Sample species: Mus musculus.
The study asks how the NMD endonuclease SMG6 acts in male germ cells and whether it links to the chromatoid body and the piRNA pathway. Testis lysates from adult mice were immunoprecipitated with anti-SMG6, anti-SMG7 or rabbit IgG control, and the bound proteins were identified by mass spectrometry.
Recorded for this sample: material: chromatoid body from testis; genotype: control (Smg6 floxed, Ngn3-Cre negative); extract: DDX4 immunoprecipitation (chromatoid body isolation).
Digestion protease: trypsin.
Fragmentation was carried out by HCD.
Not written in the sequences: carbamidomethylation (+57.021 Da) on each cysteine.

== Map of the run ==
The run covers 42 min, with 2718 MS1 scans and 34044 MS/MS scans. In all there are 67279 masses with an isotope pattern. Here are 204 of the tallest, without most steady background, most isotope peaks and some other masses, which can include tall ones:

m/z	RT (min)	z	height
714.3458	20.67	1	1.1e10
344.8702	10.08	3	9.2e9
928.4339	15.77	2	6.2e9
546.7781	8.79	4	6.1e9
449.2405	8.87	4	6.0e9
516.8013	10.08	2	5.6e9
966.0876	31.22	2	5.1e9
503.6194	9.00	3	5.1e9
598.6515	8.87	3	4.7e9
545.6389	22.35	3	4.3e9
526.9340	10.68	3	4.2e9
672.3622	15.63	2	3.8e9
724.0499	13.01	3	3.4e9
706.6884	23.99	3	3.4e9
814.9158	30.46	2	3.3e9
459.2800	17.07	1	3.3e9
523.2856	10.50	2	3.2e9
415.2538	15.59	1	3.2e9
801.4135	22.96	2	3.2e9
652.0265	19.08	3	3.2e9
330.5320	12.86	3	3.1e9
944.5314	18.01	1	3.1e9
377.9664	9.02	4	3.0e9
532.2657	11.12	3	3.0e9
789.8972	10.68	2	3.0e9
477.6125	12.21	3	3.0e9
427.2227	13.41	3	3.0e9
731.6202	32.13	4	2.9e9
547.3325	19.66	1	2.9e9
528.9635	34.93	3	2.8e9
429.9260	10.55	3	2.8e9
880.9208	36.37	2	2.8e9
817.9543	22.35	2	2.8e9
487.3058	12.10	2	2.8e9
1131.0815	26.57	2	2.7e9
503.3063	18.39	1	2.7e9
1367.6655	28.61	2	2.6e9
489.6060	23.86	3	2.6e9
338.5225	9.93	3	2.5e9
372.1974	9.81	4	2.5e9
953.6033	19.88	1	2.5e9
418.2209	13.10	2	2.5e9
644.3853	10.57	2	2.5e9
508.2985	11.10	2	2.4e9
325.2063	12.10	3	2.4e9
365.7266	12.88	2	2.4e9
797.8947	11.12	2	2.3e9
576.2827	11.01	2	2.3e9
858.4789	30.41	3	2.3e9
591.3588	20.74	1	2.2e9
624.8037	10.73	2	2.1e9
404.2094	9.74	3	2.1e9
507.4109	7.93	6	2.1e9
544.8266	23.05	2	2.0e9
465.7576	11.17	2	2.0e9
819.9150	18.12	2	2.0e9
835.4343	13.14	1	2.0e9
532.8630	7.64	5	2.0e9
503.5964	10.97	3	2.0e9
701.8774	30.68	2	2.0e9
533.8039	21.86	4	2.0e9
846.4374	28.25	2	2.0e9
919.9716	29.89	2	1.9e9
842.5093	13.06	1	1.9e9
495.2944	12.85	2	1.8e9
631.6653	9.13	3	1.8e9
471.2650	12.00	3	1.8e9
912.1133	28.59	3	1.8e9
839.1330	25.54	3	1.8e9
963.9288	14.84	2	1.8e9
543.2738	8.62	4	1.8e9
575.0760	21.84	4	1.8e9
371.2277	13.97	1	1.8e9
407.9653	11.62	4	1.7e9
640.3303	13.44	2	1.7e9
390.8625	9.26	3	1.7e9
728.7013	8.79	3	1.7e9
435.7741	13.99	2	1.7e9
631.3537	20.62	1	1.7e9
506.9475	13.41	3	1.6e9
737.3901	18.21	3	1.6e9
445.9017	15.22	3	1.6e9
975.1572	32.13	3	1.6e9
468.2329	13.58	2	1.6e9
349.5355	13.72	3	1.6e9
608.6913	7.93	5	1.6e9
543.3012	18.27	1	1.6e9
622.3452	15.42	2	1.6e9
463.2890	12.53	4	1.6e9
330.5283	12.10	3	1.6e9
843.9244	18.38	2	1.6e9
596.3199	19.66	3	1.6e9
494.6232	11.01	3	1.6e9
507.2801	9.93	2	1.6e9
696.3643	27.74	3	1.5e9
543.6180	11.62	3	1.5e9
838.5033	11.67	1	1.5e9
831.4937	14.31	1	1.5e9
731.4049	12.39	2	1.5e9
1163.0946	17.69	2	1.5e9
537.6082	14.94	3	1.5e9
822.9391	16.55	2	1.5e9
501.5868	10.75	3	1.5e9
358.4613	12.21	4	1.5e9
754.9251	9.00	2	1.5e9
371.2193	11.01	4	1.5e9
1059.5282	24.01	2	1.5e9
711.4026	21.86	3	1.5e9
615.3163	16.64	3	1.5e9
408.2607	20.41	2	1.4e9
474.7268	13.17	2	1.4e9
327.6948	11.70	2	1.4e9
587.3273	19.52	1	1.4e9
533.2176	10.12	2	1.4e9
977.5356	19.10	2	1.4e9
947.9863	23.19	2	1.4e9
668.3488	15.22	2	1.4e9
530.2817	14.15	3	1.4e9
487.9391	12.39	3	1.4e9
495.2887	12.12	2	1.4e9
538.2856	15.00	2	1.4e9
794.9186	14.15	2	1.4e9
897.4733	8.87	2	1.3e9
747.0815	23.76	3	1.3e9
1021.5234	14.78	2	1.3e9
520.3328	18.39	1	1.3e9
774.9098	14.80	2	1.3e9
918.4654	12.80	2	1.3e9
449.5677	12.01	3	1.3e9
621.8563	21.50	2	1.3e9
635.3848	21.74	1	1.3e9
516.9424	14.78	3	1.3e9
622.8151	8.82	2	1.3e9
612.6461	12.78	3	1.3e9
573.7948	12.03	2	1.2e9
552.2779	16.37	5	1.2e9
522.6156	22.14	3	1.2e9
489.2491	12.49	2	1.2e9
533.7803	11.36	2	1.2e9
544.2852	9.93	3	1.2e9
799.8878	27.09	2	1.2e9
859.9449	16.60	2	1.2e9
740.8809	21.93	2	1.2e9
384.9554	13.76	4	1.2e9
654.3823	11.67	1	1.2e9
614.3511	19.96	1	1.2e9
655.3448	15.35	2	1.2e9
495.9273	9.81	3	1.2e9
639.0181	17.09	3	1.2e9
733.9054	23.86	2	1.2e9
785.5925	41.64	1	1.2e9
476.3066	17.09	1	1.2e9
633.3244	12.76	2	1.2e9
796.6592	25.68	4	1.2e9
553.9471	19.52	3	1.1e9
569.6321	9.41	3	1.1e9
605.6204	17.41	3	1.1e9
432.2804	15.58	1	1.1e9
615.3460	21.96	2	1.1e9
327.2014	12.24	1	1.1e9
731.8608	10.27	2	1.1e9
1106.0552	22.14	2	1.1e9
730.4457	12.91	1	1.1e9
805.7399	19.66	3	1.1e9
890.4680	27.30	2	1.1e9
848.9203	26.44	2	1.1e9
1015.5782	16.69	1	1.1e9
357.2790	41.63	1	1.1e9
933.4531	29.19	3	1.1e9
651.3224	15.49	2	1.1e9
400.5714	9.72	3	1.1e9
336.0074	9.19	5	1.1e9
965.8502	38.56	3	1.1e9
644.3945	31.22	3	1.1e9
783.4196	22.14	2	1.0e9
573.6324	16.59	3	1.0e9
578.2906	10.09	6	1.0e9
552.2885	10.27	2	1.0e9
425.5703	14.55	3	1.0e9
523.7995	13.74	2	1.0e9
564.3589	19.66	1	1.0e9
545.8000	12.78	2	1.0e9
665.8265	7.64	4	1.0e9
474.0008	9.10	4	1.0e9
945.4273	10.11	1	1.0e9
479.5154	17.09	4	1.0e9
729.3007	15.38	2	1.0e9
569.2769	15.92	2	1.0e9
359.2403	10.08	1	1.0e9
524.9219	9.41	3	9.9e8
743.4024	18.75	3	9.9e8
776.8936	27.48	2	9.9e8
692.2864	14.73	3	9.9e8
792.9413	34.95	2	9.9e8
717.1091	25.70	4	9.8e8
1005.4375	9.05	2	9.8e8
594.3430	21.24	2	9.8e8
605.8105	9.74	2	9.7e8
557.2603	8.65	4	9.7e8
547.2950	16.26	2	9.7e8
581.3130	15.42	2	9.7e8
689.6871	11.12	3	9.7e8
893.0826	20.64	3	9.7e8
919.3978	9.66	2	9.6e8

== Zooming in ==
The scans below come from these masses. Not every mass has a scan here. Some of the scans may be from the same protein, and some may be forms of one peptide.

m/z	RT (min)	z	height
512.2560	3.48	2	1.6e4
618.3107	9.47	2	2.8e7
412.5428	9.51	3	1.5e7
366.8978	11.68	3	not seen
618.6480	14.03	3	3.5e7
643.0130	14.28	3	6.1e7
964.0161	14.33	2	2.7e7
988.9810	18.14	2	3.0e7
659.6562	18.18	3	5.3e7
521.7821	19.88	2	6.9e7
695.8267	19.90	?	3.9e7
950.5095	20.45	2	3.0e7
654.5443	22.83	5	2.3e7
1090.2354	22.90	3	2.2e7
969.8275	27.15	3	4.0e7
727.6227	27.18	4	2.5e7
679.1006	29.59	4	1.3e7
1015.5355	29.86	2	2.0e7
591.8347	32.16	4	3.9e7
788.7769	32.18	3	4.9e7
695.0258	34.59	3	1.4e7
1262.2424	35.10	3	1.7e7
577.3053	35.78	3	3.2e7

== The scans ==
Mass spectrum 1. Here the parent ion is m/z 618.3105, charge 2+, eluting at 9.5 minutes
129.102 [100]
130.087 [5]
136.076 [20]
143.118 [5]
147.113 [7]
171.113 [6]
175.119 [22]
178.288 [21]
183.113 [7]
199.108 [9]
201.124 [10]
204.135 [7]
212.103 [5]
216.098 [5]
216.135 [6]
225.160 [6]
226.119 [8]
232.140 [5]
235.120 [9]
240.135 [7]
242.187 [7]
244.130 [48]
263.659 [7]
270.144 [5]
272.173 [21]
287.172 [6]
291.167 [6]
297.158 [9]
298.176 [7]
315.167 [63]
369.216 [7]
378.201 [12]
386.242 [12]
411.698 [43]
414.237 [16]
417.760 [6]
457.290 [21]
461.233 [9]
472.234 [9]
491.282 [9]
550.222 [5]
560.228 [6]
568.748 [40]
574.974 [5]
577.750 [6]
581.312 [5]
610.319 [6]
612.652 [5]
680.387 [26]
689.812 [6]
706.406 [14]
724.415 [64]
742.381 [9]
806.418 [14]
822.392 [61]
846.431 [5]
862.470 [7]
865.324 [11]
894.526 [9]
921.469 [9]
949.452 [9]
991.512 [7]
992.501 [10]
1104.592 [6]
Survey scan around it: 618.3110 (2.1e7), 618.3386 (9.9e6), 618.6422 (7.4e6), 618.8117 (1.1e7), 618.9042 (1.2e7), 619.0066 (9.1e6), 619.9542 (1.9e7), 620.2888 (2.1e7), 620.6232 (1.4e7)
Peak labels:
- VA-CO internal, 143.118
- VA internal, 171.113
- y(1), 175.119
- PT internal, 199.108
- a(3), 216.135
- b(3)-H2O, 226.119
- y(2), 232.140
- b(3), 244.130
- a(4), 287.172
- b(4)-H2O, 297.158
- VPT internal, 298.176
- b(4), 315.167
- AVPT internal, 369.216
- a(5), 386.242
- y(7)²⁺, 411.698
- b(5), 414.237
- y(4), 457.290
- y(8)²⁺, 461.233
- y(7)-H3PO4, 724.415
- y(7), 822.392
- y(9)-H3PO4, 894.526
- y(8), 921.469
- y(9), 992.501
Peptide matches: {"SGVAVPTS(ph)PKGR": 0.95}

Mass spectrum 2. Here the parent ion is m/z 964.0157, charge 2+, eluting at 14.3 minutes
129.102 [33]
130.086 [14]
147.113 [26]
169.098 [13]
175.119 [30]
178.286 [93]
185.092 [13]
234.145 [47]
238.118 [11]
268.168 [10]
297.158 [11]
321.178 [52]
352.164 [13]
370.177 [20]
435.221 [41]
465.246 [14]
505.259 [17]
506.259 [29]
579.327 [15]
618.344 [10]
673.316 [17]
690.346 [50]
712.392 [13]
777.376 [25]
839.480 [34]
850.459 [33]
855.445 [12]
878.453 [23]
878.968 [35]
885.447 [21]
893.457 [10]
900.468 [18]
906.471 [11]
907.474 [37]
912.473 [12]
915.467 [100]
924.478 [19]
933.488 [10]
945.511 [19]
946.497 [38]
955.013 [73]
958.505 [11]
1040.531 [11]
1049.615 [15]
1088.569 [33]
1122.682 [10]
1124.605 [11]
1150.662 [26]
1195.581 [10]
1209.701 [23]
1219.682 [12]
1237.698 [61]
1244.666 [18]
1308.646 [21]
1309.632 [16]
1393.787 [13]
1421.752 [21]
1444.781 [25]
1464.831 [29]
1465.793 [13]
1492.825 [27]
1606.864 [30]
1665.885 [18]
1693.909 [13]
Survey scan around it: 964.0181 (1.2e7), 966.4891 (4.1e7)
Peak labels:
- y(1)-H2O, 129.102
- y(1)-NH3, 130.086
- y(1), 147.113
- PS internal, 185.092
- y(2), 234.145
- y(3), 321.178
- PSAN internal, 370.177
- y(4), 435.221
- b(6)-H2O, 465.246
- y(5), 506.259
- y(7)-NH3, 673.316
- y(7), 690.346
- y(8), 777.376
- b(9), 839.480
- y(17)²⁺, 850.459
- y(18)²⁺, 878.968
- y(19)²⁺, 907.474
- prec-H2O²⁺, 955.013
- b(11), 1049.615
- y(11), 1088.569
- b(12), 1150.662
- a(13), 1209.701
- b(13)-H2O, 1219.682
- b(13), 1237.698
- y(12), 1244.666
- y(14), 1444.781
- a(16), 1464.831
- b(16), 1492.825
- b(17), 1606.864
- b(18), 1693.909
Peptide matches: {"LGGPSASLRPLTSPSANSSK": 0.99}

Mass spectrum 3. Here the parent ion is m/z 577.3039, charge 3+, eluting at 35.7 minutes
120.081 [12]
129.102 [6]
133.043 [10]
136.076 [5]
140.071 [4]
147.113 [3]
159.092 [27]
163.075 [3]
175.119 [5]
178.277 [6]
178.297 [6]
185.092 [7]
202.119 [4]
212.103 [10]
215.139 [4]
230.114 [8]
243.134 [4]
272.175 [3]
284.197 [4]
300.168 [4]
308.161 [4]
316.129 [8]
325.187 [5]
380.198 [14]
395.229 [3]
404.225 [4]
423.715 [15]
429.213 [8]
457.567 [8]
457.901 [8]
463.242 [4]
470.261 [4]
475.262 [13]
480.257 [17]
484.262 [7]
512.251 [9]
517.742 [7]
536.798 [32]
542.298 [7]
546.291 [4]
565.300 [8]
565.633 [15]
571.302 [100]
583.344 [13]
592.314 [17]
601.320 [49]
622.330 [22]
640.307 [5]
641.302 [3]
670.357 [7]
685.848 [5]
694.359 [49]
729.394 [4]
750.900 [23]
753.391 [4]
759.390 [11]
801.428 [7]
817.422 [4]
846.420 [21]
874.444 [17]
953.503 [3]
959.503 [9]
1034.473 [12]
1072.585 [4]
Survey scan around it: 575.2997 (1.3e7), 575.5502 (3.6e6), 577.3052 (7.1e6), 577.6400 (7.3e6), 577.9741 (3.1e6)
Peak labels:
- imm(F), 120.081
- imm(W), 159.092
- y(1), 175.119
- a(2), 202.119
- b(2)-H2O, 212.103
- TL internal, 215.139
- b(2), 230.114
- EL internal, 243.134
- LW-CO internal, 272.175
- LW internal, 300.168
- WE internal, 316.129
- b(3)-H2O, 325.187
- y(6)²⁺, 380.198
- y(3), 404.225
- y(7)²⁺, 423.715
- LWE internal, 429.213
- y(11)³⁺, 463.242
- y(4), 475.262
- y(8)²⁺, 480.257
- b(4)-NH3, 512.251
- y(9)²⁺, 536.798
- LWEL internal, 542.298
- prec-H2O³⁺, 571.302
- y(10)-H2O²⁺, 592.314
- y(10)²⁺, 601.320
- y(5), 622.330
- b(5)-H2O, 640.307
- y(11)-NH3²⁺, 685.848
- y(11)²⁺, 694.359
- y(12)²⁺, 750.900
- b(6)-H2O, 753.391
- y(6), 759.390
- y(13)²⁺, 801.428
- y(7), 846.420
- b(8)-H2O, 953.503
- y(8), 959.503
- y(9), 1072.585
Peptide matches: {"QTLWELLSHFAQTR": 0.99}

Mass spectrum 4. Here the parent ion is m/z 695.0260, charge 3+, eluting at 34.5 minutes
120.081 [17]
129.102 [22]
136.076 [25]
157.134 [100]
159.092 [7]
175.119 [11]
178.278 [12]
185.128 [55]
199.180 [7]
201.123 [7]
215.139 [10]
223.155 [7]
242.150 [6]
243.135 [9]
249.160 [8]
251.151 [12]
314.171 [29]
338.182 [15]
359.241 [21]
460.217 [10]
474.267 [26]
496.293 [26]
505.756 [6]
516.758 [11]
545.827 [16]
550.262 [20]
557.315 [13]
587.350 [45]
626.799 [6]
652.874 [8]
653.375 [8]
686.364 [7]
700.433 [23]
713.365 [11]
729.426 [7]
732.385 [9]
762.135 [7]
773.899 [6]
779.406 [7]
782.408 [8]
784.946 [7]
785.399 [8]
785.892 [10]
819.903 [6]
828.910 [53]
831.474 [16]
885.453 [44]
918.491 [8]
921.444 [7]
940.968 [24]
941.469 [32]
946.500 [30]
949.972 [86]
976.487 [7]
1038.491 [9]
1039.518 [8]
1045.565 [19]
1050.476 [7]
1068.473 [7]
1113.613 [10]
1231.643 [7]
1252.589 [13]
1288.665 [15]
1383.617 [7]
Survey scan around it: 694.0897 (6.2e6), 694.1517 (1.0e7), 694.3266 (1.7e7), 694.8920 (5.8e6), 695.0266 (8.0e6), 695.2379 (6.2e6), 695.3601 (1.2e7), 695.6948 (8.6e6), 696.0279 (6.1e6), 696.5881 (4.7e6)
Peak labels:
- a(2), 157.134
- imm(W), 159.092
- y(1), 175.119
- b(2), 185.128
- IS internal, 201.123
- IE-CO internal, 215.139
- IE internal, 243.135
- b(3), 314.171
- y(3), 359.241
- y(4), 474.267
- y(5), 587.350
- b(12)²⁺, 626.799
- y(6), 700.433
- y(12)²⁺, 713.365
- y(14)²⁺, 785.399
- y(15)-H2O²⁺, 819.903
- y(15)²⁺, 828.910
- y(7), 831.474
- y(16)²⁺, 885.453
- y(17)-H2O²⁺, 940.968
- y(17)-NH3²⁺, 941.469
- y(8), 946.500
- y(17)²⁺, 949.972
- b(10), 1038.491
- y(9), 1045.565
- y(10), 1231.643
- b(12), 1252.589
- y(11), 1288.665
- b(13), 1383.617
Peptide matches: {"AIEISGSHGWVDMLIDIAR": 0.99}

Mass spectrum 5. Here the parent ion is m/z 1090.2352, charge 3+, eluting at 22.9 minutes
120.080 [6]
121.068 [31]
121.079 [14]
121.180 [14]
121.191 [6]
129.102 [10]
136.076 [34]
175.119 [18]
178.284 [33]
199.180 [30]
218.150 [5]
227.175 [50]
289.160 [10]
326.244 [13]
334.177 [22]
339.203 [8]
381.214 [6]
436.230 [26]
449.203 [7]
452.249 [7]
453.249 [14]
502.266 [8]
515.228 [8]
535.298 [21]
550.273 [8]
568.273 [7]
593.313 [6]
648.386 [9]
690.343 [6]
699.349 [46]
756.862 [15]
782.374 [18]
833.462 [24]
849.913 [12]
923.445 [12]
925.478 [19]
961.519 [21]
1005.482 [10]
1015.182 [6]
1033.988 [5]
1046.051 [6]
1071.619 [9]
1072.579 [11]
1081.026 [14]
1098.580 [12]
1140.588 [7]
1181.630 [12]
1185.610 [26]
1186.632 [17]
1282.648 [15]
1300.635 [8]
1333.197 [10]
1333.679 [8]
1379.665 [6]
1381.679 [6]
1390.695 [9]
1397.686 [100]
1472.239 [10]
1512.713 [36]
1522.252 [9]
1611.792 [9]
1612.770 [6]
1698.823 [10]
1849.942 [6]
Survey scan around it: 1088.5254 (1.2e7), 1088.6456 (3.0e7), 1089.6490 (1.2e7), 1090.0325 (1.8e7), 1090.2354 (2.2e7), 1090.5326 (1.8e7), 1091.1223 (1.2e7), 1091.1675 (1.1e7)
Peak labels:
- y(1)-H2O, 129.102
- imm(Y), 136.076
- a(2), 199.180
- y(2), 218.150
- b(2), 227.175
- b(3), 326.244
- VAY internal, 334.177
- LQP internal, 339.203
- y(3), 381.214
- y(4), 452.249
- y(16)²⁺, 925.478
- y(18)²⁺, 1046.051
- y(21)²⁺, 1181.630
- y(23)²⁺, 1282.648
- y(11)-NH3, 1300.635
- y(24)²⁺, 1333.197
- y(25)-H2O²⁺, 1381.679
- y(25)²⁺, 1390.695
- y(26)²⁺, 1472.239
- y(16), 1849.942
Peptide matches: {"LLVYDTSDGTLLQPLKGHKDTVYCVAYAK": 0.90}

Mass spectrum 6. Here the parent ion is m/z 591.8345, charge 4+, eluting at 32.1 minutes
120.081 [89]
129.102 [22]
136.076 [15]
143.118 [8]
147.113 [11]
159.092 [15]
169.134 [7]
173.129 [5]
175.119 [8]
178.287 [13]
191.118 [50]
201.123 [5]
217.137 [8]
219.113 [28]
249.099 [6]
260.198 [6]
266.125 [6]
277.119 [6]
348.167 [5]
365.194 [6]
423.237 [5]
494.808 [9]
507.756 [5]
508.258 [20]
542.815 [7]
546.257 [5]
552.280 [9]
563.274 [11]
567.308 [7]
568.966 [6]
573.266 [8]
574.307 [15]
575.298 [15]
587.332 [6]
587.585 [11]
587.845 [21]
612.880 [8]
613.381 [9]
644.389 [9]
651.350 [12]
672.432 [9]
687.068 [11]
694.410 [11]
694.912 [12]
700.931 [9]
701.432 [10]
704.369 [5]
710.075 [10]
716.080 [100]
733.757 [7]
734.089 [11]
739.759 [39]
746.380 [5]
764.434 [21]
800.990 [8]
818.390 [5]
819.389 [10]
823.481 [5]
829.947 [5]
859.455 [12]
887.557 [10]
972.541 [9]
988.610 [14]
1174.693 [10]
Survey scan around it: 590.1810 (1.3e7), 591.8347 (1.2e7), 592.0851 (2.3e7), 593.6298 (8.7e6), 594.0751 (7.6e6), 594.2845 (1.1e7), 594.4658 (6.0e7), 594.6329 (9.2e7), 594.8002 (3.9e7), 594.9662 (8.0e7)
Peak labels:
- imm(F), 120.081
- y(1)-H2O, 129.102
- y(1), 147.113
- imm(W), 159.092
- SI-CO internal, 173.129
- a(2), 191.118
- SI internal, 201.123
- b(2), 219.113
- y(2), 260.198
- y(9)²⁺, 494.808
- prec-H2O⁴⁺, 587.332
- prec-NH3⁴⁺, 587.585
- y(10)²⁺, 587.845
- y(11)²⁺, 644.389
- y(6), 672.432
- y(19)³⁺, 687.068
- y(12)²⁺, 700.931
- y(12)²⁺+i, 701.432
- y(20)³⁺, 716.080
- y(21)³⁺, 739.759
- y(14)²⁺, 800.990
- y(8), 887.557
- y(9), 988.610
- y(10), 1174.693
Peptide matches: {"FASGSADKSIIIWTSKLEGILK": 0.99}

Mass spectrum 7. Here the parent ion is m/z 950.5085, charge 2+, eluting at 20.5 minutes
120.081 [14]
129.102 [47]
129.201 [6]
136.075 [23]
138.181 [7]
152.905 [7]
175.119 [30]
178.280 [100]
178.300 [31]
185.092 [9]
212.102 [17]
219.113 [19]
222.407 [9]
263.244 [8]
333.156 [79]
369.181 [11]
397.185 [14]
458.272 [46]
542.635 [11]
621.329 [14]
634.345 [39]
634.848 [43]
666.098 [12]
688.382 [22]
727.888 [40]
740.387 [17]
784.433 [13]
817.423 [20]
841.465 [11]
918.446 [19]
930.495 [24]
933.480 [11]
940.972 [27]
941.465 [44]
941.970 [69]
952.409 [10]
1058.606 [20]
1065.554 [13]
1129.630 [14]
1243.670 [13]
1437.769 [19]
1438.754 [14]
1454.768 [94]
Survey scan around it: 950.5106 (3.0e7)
Peak labels:
- imm(F), 120.081
- y(1), 175.119
- PN internal, 212.102
- b(2), 219.113
- b(3), 333.156
- PNNA internal, 397.185
- y(4), 458.272
- y(6), 688.382
- y(13)²⁺, 727.888
- y(14)²⁺, 784.433
- y(7), 817.423
- y(15)²⁺, 841.465
- y(8), 930.495
- y(9), 1058.606
- y(10), 1129.630
- y(11), 1243.670
- y(13)-NH3, 1437.769
- y(13), 1454.768
Peptide matches: {"FANLPNNAKLEMVPVSR": 0.99}

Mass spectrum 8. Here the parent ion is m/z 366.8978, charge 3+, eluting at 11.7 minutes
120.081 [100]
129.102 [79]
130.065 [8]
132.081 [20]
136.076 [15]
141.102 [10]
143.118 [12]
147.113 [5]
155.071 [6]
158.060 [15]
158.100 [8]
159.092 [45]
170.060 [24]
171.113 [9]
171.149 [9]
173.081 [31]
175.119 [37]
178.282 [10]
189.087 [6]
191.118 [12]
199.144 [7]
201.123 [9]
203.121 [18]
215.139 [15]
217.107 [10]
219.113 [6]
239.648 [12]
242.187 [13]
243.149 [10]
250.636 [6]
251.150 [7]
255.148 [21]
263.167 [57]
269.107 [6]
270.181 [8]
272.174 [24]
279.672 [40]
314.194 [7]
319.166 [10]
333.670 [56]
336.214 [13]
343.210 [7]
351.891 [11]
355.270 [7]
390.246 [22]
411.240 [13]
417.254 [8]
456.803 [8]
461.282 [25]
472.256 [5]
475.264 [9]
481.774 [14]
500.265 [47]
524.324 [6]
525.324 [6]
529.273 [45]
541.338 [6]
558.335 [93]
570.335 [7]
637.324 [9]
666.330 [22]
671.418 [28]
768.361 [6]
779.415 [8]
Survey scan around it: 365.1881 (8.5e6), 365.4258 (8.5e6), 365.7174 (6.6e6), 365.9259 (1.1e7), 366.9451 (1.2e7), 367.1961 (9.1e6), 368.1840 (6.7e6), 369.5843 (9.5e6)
Peak labels:
- imm(W), 159.092
- y(1), 175.119
- a(2), 272.174
- y(5)²⁺, 279.672
- y(6)²⁺, 336.214
- LKL internal, 355.270
- y(3), 390.246
- b(3)-NH3, 411.240
- y(8)²⁺, 456.803
- y(4), 461.282
- b(4)-NH3, 524.324
- y(5), 558.335
- y(6), 671.418
Peptide matches: {"WLKLPASKR": 0.99}
Looks chimeric with: FAVLHGEAPR/3 at m/z 366.20, with b(2) 219.113, y(3) 343.210, y(5) 529.273, y(6) 666.330, y(7) 779.415

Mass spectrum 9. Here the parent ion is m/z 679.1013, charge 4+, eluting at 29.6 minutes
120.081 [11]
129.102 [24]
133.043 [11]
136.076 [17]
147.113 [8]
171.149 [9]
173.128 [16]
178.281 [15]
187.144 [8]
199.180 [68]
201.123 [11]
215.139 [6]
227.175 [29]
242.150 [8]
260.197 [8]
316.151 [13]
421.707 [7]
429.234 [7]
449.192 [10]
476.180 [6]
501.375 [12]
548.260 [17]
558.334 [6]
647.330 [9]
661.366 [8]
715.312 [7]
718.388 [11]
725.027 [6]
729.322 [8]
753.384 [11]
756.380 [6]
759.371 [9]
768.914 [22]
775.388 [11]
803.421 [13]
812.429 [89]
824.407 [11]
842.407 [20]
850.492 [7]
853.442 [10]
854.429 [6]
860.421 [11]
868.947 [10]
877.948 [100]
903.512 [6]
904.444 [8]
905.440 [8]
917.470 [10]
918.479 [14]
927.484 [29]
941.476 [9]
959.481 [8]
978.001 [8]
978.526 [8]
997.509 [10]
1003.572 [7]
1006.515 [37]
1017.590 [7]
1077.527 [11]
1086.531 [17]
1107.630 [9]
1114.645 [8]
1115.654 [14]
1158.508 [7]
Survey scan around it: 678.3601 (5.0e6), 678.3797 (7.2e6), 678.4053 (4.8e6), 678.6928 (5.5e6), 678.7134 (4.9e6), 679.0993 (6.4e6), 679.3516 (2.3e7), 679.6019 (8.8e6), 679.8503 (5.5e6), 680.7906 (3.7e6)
Peak labels:
- imm(F), 120.081
- y(1)-H2O, 129.102
- imm(C(cam)), 133.043
- y(1), 147.113
- LS-CO internal, 173.128
- y(3)²⁺, 187.144
- a(2), 199.180
- LS internal, 201.123
- b(2), 227.175
- y(2), 260.197
- LSD internal, 316.151
- b(4), 429.234
- SDLC internal, 476.180
- y(4), 501.375
- y(11)²⁺, 661.366
- y(12)²⁺, 718.388
- b(7), 759.371
- y(13)²⁺, 768.914
- y(14)-H2O²⁺, 803.421
- y(14)²⁺, 812.429
- b(8)-H2O, 842.407
- y(7), 850.492
- b(8), 860.421
- y(15)-H2O²⁺, 868.947
- y(15)²⁺, 877.948
- y(16)-H2O²⁺, 918.479
- y(16)²⁺, 927.484
- b(9)-H2O, 941.476
- b(9), 959.481
- y(17)²⁺, 978.001
- y(18)-H2O²⁺, 997.509
- y(18)²⁺, 1006.515
- y(19)-H2O²⁺, 1077.527
- y(19)²⁺, 1086.531
- y(9), 1107.630
Peptide matches: {"LLSDLCGTVMSTNDVEKSFDKLLK": 0.99}

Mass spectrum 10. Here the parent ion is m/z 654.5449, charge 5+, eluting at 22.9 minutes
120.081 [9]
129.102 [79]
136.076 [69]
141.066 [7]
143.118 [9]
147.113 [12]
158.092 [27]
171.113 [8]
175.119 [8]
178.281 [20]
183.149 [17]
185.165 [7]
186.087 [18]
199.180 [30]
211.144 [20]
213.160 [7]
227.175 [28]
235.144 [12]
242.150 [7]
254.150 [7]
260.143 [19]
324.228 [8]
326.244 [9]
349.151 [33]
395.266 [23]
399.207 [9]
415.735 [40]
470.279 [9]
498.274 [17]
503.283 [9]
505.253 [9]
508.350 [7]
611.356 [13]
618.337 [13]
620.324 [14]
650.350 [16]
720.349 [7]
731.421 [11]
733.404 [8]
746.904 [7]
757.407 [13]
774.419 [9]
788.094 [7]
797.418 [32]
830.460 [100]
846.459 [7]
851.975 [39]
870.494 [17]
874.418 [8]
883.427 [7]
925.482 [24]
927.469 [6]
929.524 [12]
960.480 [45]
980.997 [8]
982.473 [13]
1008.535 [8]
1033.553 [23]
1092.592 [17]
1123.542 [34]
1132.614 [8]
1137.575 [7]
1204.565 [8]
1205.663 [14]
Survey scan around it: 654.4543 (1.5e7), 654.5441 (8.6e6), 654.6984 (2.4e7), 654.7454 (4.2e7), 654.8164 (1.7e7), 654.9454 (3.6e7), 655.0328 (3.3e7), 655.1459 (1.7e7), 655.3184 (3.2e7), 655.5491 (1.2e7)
The same neutral mass as scan 5, in a different charge state and at about the same time. Recurring here: that scan's b(2), b(3) and y(16)²⁺.
Peak labels:
- y(1)-H2O, 129.102
- imm(Y), 136.076
- y(1), 147.113
- a(2), 199.180
- b(2), 227.175
- b(3), 326.244
- y(21)³⁺, 788.094
- y(7), 874.418
- y(16)²⁺, 925.482
- y(25)³⁺, 927.469
- y(17)-NH3²⁺, 980.997
Peptide matches: {"LLVYDTSDGTLLQPLKGHKDTVYCVAYAK": 0.90}

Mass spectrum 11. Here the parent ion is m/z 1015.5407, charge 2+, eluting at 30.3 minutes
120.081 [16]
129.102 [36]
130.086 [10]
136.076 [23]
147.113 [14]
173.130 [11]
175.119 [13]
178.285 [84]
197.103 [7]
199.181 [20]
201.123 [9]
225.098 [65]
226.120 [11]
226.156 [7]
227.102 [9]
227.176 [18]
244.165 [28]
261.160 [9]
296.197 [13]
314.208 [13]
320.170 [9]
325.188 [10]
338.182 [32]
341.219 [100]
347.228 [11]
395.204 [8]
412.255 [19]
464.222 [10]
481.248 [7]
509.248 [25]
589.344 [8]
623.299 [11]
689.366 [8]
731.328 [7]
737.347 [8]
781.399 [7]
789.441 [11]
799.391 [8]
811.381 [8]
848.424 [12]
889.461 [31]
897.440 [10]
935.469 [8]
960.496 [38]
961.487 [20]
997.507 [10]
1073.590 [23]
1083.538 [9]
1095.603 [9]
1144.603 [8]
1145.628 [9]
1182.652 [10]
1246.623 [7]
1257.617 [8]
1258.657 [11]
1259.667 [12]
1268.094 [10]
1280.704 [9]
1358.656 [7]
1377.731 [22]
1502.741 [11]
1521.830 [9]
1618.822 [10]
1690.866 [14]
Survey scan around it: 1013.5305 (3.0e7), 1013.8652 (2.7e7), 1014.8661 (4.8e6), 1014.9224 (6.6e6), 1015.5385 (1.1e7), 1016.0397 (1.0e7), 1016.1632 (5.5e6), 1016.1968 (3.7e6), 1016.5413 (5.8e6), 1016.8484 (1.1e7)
Peak labels:
- imm(F), 120.081
- y(1)-H2O, 129.102
- y(1)-NH3, 130.086
- imm(Y), 136.076
- y(1), 147.113
- LS-CO internal, 173.130
- a(2), 197.103
- LS internal, 201.123
- b(2), 225.098
- y(2)-H2O, 226.156
- PE internal, 227.102
- y(2), 244.165
- LF internal, 261.160
- b(3)-H2O, 320.170
- b(3), 338.182
- y(3), 341.219
- b(4), 395.204
- y(4), 412.255
- a(5), 481.248
- b(5), 509.248
- b(11)²⁺, 623.299
- PELSFY internal, 737.347
- b(8), 848.424
- b(9), 935.469
- y(10), 1182.652
- y(13), 1521.830
- b(14), 1618.822
Peptide matches: {"SHLGNPELSFYLFIAPPK": 0.99}

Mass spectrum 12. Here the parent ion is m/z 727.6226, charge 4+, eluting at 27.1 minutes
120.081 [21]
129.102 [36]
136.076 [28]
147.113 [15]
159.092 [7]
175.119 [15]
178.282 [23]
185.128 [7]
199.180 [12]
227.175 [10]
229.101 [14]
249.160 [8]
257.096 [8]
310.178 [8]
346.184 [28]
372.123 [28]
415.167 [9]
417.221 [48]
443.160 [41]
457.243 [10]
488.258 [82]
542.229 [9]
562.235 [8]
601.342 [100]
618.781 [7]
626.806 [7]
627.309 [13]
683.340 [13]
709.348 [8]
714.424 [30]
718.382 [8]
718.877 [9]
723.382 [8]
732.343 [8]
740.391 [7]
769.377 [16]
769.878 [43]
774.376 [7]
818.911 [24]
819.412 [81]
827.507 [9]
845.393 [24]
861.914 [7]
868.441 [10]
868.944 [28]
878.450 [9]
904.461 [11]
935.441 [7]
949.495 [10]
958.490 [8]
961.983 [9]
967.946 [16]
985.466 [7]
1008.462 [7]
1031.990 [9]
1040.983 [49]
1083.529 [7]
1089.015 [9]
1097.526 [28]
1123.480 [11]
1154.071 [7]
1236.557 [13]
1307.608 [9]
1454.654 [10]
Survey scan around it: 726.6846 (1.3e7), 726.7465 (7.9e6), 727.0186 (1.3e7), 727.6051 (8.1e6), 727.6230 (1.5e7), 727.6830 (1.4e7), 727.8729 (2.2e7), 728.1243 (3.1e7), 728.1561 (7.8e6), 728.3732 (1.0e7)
Peak labels:
- imm(F), 120.081
- imm(Y), 136.076
- y(1), 175.119
- LA internal, 185.128
- LI-CO internal, 199.180
- LI internal, 227.175
- y(3), 346.184
- y(4), 417.221
- KAEQ internal, 457.243
- y(5), 488.258
- b(9)²⁺, 562.235
- y(6), 601.342
- b(10)²⁺, 618.781
- y(7), 714.424
- y(8), 827.507
- b(7), 845.393
- b(17)-H2O²⁺, 967.946
- b(18)-H2O²⁺, 1031.990
- b(18)²⁺, 1040.983
- b(19)-NH3²⁺, 1089.015
- b(19)²⁺, 1097.526
- b(9), 1123.480
- b(20)²⁺, 1154.071
- b(10), 1236.557
- b(11), 1307.608
- b(12), 1454.654
Peptide matches: {"DKAEQCIYDLAFKPDGTQLILAAGNR": 0.98}

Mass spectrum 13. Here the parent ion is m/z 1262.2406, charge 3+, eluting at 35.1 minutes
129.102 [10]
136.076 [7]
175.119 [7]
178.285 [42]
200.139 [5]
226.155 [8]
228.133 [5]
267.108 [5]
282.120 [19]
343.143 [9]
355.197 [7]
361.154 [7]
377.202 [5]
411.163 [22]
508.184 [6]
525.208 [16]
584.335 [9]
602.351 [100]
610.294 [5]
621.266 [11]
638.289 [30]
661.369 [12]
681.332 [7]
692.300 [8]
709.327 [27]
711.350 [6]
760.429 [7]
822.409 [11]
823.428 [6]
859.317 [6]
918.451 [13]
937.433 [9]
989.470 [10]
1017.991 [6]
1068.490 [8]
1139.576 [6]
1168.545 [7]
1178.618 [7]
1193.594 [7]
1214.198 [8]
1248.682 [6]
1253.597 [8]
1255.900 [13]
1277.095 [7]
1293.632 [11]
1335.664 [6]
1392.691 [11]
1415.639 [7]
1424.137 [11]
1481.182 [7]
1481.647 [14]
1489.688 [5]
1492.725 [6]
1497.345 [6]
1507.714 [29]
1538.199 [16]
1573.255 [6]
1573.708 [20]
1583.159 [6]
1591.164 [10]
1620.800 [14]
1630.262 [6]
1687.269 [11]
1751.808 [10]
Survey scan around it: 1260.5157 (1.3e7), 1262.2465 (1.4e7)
Peak labels:
- y(1)-H2O, 129.102
- imm(Y), 136.076
- AK internal, 200.139
- PK internal, 226.155
- NL internal, 228.133
- HE internal, 267.108
- b(3), 282.120
- PKE internal, 355.197
- y(3), 377.202
- b(4), 411.163
- b(5)-NH3, 508.184
- b(5), 525.208
- y(5)-H2O, 584.335
- y(5), 602.351
- a(6), 610.294
- b(6)-NH3, 621.266
- b(6), 638.289
- a(7), 681.332
- b(7)-NH3, 692.300
- b(7), 709.327
- b(8), 822.409
- y(9), 918.451
- b(9), 937.433
- b(10), 1068.490
- y(20)²⁺, 1168.545
- y(11), 1178.618
- prec-NH3³⁺, 1255.900
- y(12), 1293.632
- b(24)-H2O²⁺, 1424.137
- y(25)²⁺, 1481.182
- b(28)²⁺, 1591.164
Peptide matches: {"SGHENLALDMYTDLCMFEYAKDFLGSGDPKETK with an M+2 precursor": 0.90}

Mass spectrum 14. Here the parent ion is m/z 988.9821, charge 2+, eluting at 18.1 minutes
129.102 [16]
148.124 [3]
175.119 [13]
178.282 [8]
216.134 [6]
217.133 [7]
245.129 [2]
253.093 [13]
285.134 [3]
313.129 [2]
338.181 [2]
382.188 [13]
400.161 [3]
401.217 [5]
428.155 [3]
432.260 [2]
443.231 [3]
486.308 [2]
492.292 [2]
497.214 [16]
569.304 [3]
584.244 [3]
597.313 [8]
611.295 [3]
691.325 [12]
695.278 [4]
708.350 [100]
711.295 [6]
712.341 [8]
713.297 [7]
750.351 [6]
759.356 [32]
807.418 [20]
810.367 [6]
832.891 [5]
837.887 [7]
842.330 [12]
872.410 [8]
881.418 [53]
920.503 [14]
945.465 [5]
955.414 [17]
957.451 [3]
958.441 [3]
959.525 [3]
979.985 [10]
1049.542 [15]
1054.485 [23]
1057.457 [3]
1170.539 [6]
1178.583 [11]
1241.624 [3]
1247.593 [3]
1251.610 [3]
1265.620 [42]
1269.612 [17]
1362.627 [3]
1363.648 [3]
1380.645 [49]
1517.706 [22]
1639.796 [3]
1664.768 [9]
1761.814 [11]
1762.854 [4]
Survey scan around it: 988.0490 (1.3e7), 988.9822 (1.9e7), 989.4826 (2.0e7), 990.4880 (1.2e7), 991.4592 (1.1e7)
Peak labels:
- y(1), 175.119
- b(2), 216.134
- PF-CO internal, 217.133
- PF internal, 245.129
- HD internal, 253.093
- FH internal, 285.134
- y(2), 338.181
- PFH internal, 382.188
- FHD internal, 400.161
- b(4)-NH3, 443.231
- PFHD internal, 497.214
- PFHDS internal, 584.244
- b(5), 597.313
- y(4), 611.295
- y(5)-NH3, 691.325
- y(5), 708.350
- b(6), 712.341
- y(12)-H2O²⁺, 750.351
- y(12)²⁺, 759.356
- y(6), 807.418
- y(13)²⁺, 832.891
- y(14)-H2O²⁺, 872.410
- y(14)²⁺, 881.418
- y(7), 920.503
- y(15)²⁺, 945.465
- y(8), 1049.542
- b(9), 1057.457
- b(10), 1170.539
- y(9), 1178.583
- b(11)-H2O, 1251.610
- y(10), 1265.620
- b(11), 1269.612
- y(11)-H2O, 1362.627
- y(11), 1380.645
- y(12), 1517.706
- y(13), 1664.768
- y(14), 1761.814
Peptide matches: {"SKPFHDSEELVPLCYR": 0.99}

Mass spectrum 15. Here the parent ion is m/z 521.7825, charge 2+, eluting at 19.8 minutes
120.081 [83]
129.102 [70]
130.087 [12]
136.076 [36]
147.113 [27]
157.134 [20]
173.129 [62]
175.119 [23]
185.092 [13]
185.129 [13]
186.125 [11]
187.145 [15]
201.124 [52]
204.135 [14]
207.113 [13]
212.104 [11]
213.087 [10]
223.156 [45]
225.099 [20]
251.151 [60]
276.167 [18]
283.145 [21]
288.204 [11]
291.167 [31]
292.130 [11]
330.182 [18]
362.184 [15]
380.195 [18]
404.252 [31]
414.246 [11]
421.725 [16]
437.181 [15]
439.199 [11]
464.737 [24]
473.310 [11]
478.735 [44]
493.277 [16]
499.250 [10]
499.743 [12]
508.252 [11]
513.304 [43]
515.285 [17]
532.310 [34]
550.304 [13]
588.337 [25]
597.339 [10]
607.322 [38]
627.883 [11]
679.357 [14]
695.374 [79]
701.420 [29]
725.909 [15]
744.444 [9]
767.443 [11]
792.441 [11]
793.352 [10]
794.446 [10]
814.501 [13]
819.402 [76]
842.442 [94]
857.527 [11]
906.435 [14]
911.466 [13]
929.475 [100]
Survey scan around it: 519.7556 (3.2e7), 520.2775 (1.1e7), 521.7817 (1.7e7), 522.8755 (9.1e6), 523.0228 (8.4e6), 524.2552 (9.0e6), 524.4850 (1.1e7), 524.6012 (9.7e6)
Peak labels:
- imm(F), 120.081
- y(1)-H2O, 129.102
- y(1)-NH3, 130.087
- imm(Y), 136.076
- y(1), 147.113
- a(2), 173.129
- y(2)-H2O, 186.125
- b(2), 201.124
- y(2), 204.135
- y(3), 291.167
- YQ internal, 292.130
- b(3)-H2O, 330.182
- y(4), 404.252
- y(7)²⁺, 421.725
- FYQ internal, 439.199
- y(5)-NH3, 515.285
- y(5), 532.310
- y(6), 695.374
- y(7), 842.442
- y(8)-H2O, 911.466
- y(8), 929.475
Peptide matches: {"LSFYQLSGK": 0.99}

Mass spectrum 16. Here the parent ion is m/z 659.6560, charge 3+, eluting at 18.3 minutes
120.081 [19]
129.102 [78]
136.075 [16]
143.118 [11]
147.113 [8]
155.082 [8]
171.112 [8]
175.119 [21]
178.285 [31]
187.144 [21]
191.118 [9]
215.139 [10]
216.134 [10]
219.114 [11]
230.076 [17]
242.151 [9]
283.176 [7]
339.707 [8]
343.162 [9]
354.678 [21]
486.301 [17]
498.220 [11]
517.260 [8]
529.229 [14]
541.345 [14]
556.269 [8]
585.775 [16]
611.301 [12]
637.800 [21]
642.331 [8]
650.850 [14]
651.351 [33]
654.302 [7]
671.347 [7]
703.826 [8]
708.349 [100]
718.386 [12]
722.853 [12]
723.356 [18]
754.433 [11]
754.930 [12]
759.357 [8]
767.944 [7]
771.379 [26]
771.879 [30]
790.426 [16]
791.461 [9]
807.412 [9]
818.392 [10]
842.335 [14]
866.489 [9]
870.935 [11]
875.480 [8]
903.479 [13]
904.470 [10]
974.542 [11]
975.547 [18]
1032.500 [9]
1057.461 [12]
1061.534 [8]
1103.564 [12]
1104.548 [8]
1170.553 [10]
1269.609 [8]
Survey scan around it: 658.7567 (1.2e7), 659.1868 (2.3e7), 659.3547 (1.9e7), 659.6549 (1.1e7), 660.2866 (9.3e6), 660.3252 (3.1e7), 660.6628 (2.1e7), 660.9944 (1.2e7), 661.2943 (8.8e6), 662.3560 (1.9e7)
The same neutral mass as scan 14, in a different charge state and at about the same time. Shared peaks include that scan's b(9), b(10), b(11), y(1), y(4), y(5), y(6) and y(12)²⁺.
Peak labels:
- imm(F), 120.081
- imm(Y), 136.075
- y(1), 175.119
- b(2), 216.134
- y(5)²⁺, 354.678
- y(3), 498.220
- b(9)²⁺, 529.229
- b(10)²⁺, 585.775
- y(4), 611.301
- y(5), 708.349
- y(12)²⁺, 759.357
- y(6), 807.412
- y(7)-NH3, 903.479
- y(8)-NH3, 1032.500
- b(9), 1057.461
- b(10), 1170.553
- b(11), 1269.609
Peptide matches: {"SKPFHDSEELVPLCYR": 0.99}

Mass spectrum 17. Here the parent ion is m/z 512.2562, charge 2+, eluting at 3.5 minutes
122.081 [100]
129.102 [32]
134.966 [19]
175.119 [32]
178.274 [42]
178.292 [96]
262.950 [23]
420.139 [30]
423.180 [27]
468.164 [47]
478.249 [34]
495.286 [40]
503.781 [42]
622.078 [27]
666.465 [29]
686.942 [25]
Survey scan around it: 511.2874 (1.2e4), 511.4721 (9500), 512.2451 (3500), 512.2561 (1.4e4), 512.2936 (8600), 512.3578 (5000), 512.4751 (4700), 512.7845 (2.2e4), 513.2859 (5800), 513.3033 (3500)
Peak labels: nothing assigned
Peptide matches: no peptide assigned

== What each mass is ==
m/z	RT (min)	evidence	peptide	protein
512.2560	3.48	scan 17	unknown	-
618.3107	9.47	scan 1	SGVAVPTS(ph)PKGR	Pdcd4
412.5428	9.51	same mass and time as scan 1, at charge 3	SGVAVPTS(ph)PKGR	Pdcd4
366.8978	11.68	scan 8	WLKLPASKR	Aspscr1
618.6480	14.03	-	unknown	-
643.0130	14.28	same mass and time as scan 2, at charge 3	LGGPSASLRPLTSPSANSSK	Aspscr1
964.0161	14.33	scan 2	LGGPSASLRPLTSPSANSSK	Aspscr1
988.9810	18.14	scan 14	SKPFHDSEELVPLCYR	Ift122
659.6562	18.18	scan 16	SKPFHDSEELVPLCYR	Ift122
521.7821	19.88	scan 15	LSFYQLSGK	Ift122
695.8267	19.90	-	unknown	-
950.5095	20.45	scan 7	FANLPNNAKLEMVPVSR	Aspscr1
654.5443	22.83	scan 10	LLVYDTSDGTLLQPLKGHKDTVYCVAYAK	Ift122
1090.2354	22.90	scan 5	LLVYDTSDGTLLQPLKGHKDTVYCVAYAK	Ift122
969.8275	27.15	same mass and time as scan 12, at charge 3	DKAEQCIYDLAFKPDGTQLILAAGNR	Ift122
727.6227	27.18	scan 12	DKAEQCIYDLAFKPDGTQLILAAGNR	Ift122
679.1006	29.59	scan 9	LLSDLCGTVMSTNDVEKSFDKLLK	Pdcd4
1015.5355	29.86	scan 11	SHLGNPELSFYLFIAPPK	Aspscr1
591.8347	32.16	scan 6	FASGSADKSIIIWTSKLEGILK	Ift122
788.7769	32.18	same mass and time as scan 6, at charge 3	FASGSADKSIIIWTSKLEGILK	Ift122
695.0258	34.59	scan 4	AIEISGSHGWVDMLIDIAR	Ift122
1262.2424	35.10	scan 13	SGHENLALDMYTDLCMFEYAKDFLGSGDPKETK with an M+2 precursor	Ift122
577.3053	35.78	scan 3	QTLWELLSHFAQTR	Aspscr1

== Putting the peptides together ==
- Scans 1 and 9: 2 peptides of Programmed cell death protein 4 (Pdcd4, Q61823). These scans cover residues 87-98 and 222-245 of its 469 residues.
- Scans 2, 3, 7, 8 and 11: 5 peptides of Tether containing UBX domain for GLUT4 (Aspscr1, Q8VBT9). These scans cover residues 67-83, 112-125, 267-286, 418-435 and 542-550 of its 550 residues.
- Scans 4, 5, 6, 10, 12, 13, 14, 15 and 16: 7 peptides of Intraflagellar transport protein 122 homolog (Ift122, Q6NWV3). These scans cover residues 9-63, 68-89, 204-212, 657-689, 721-739 and 985-1000 of its 1182 residues.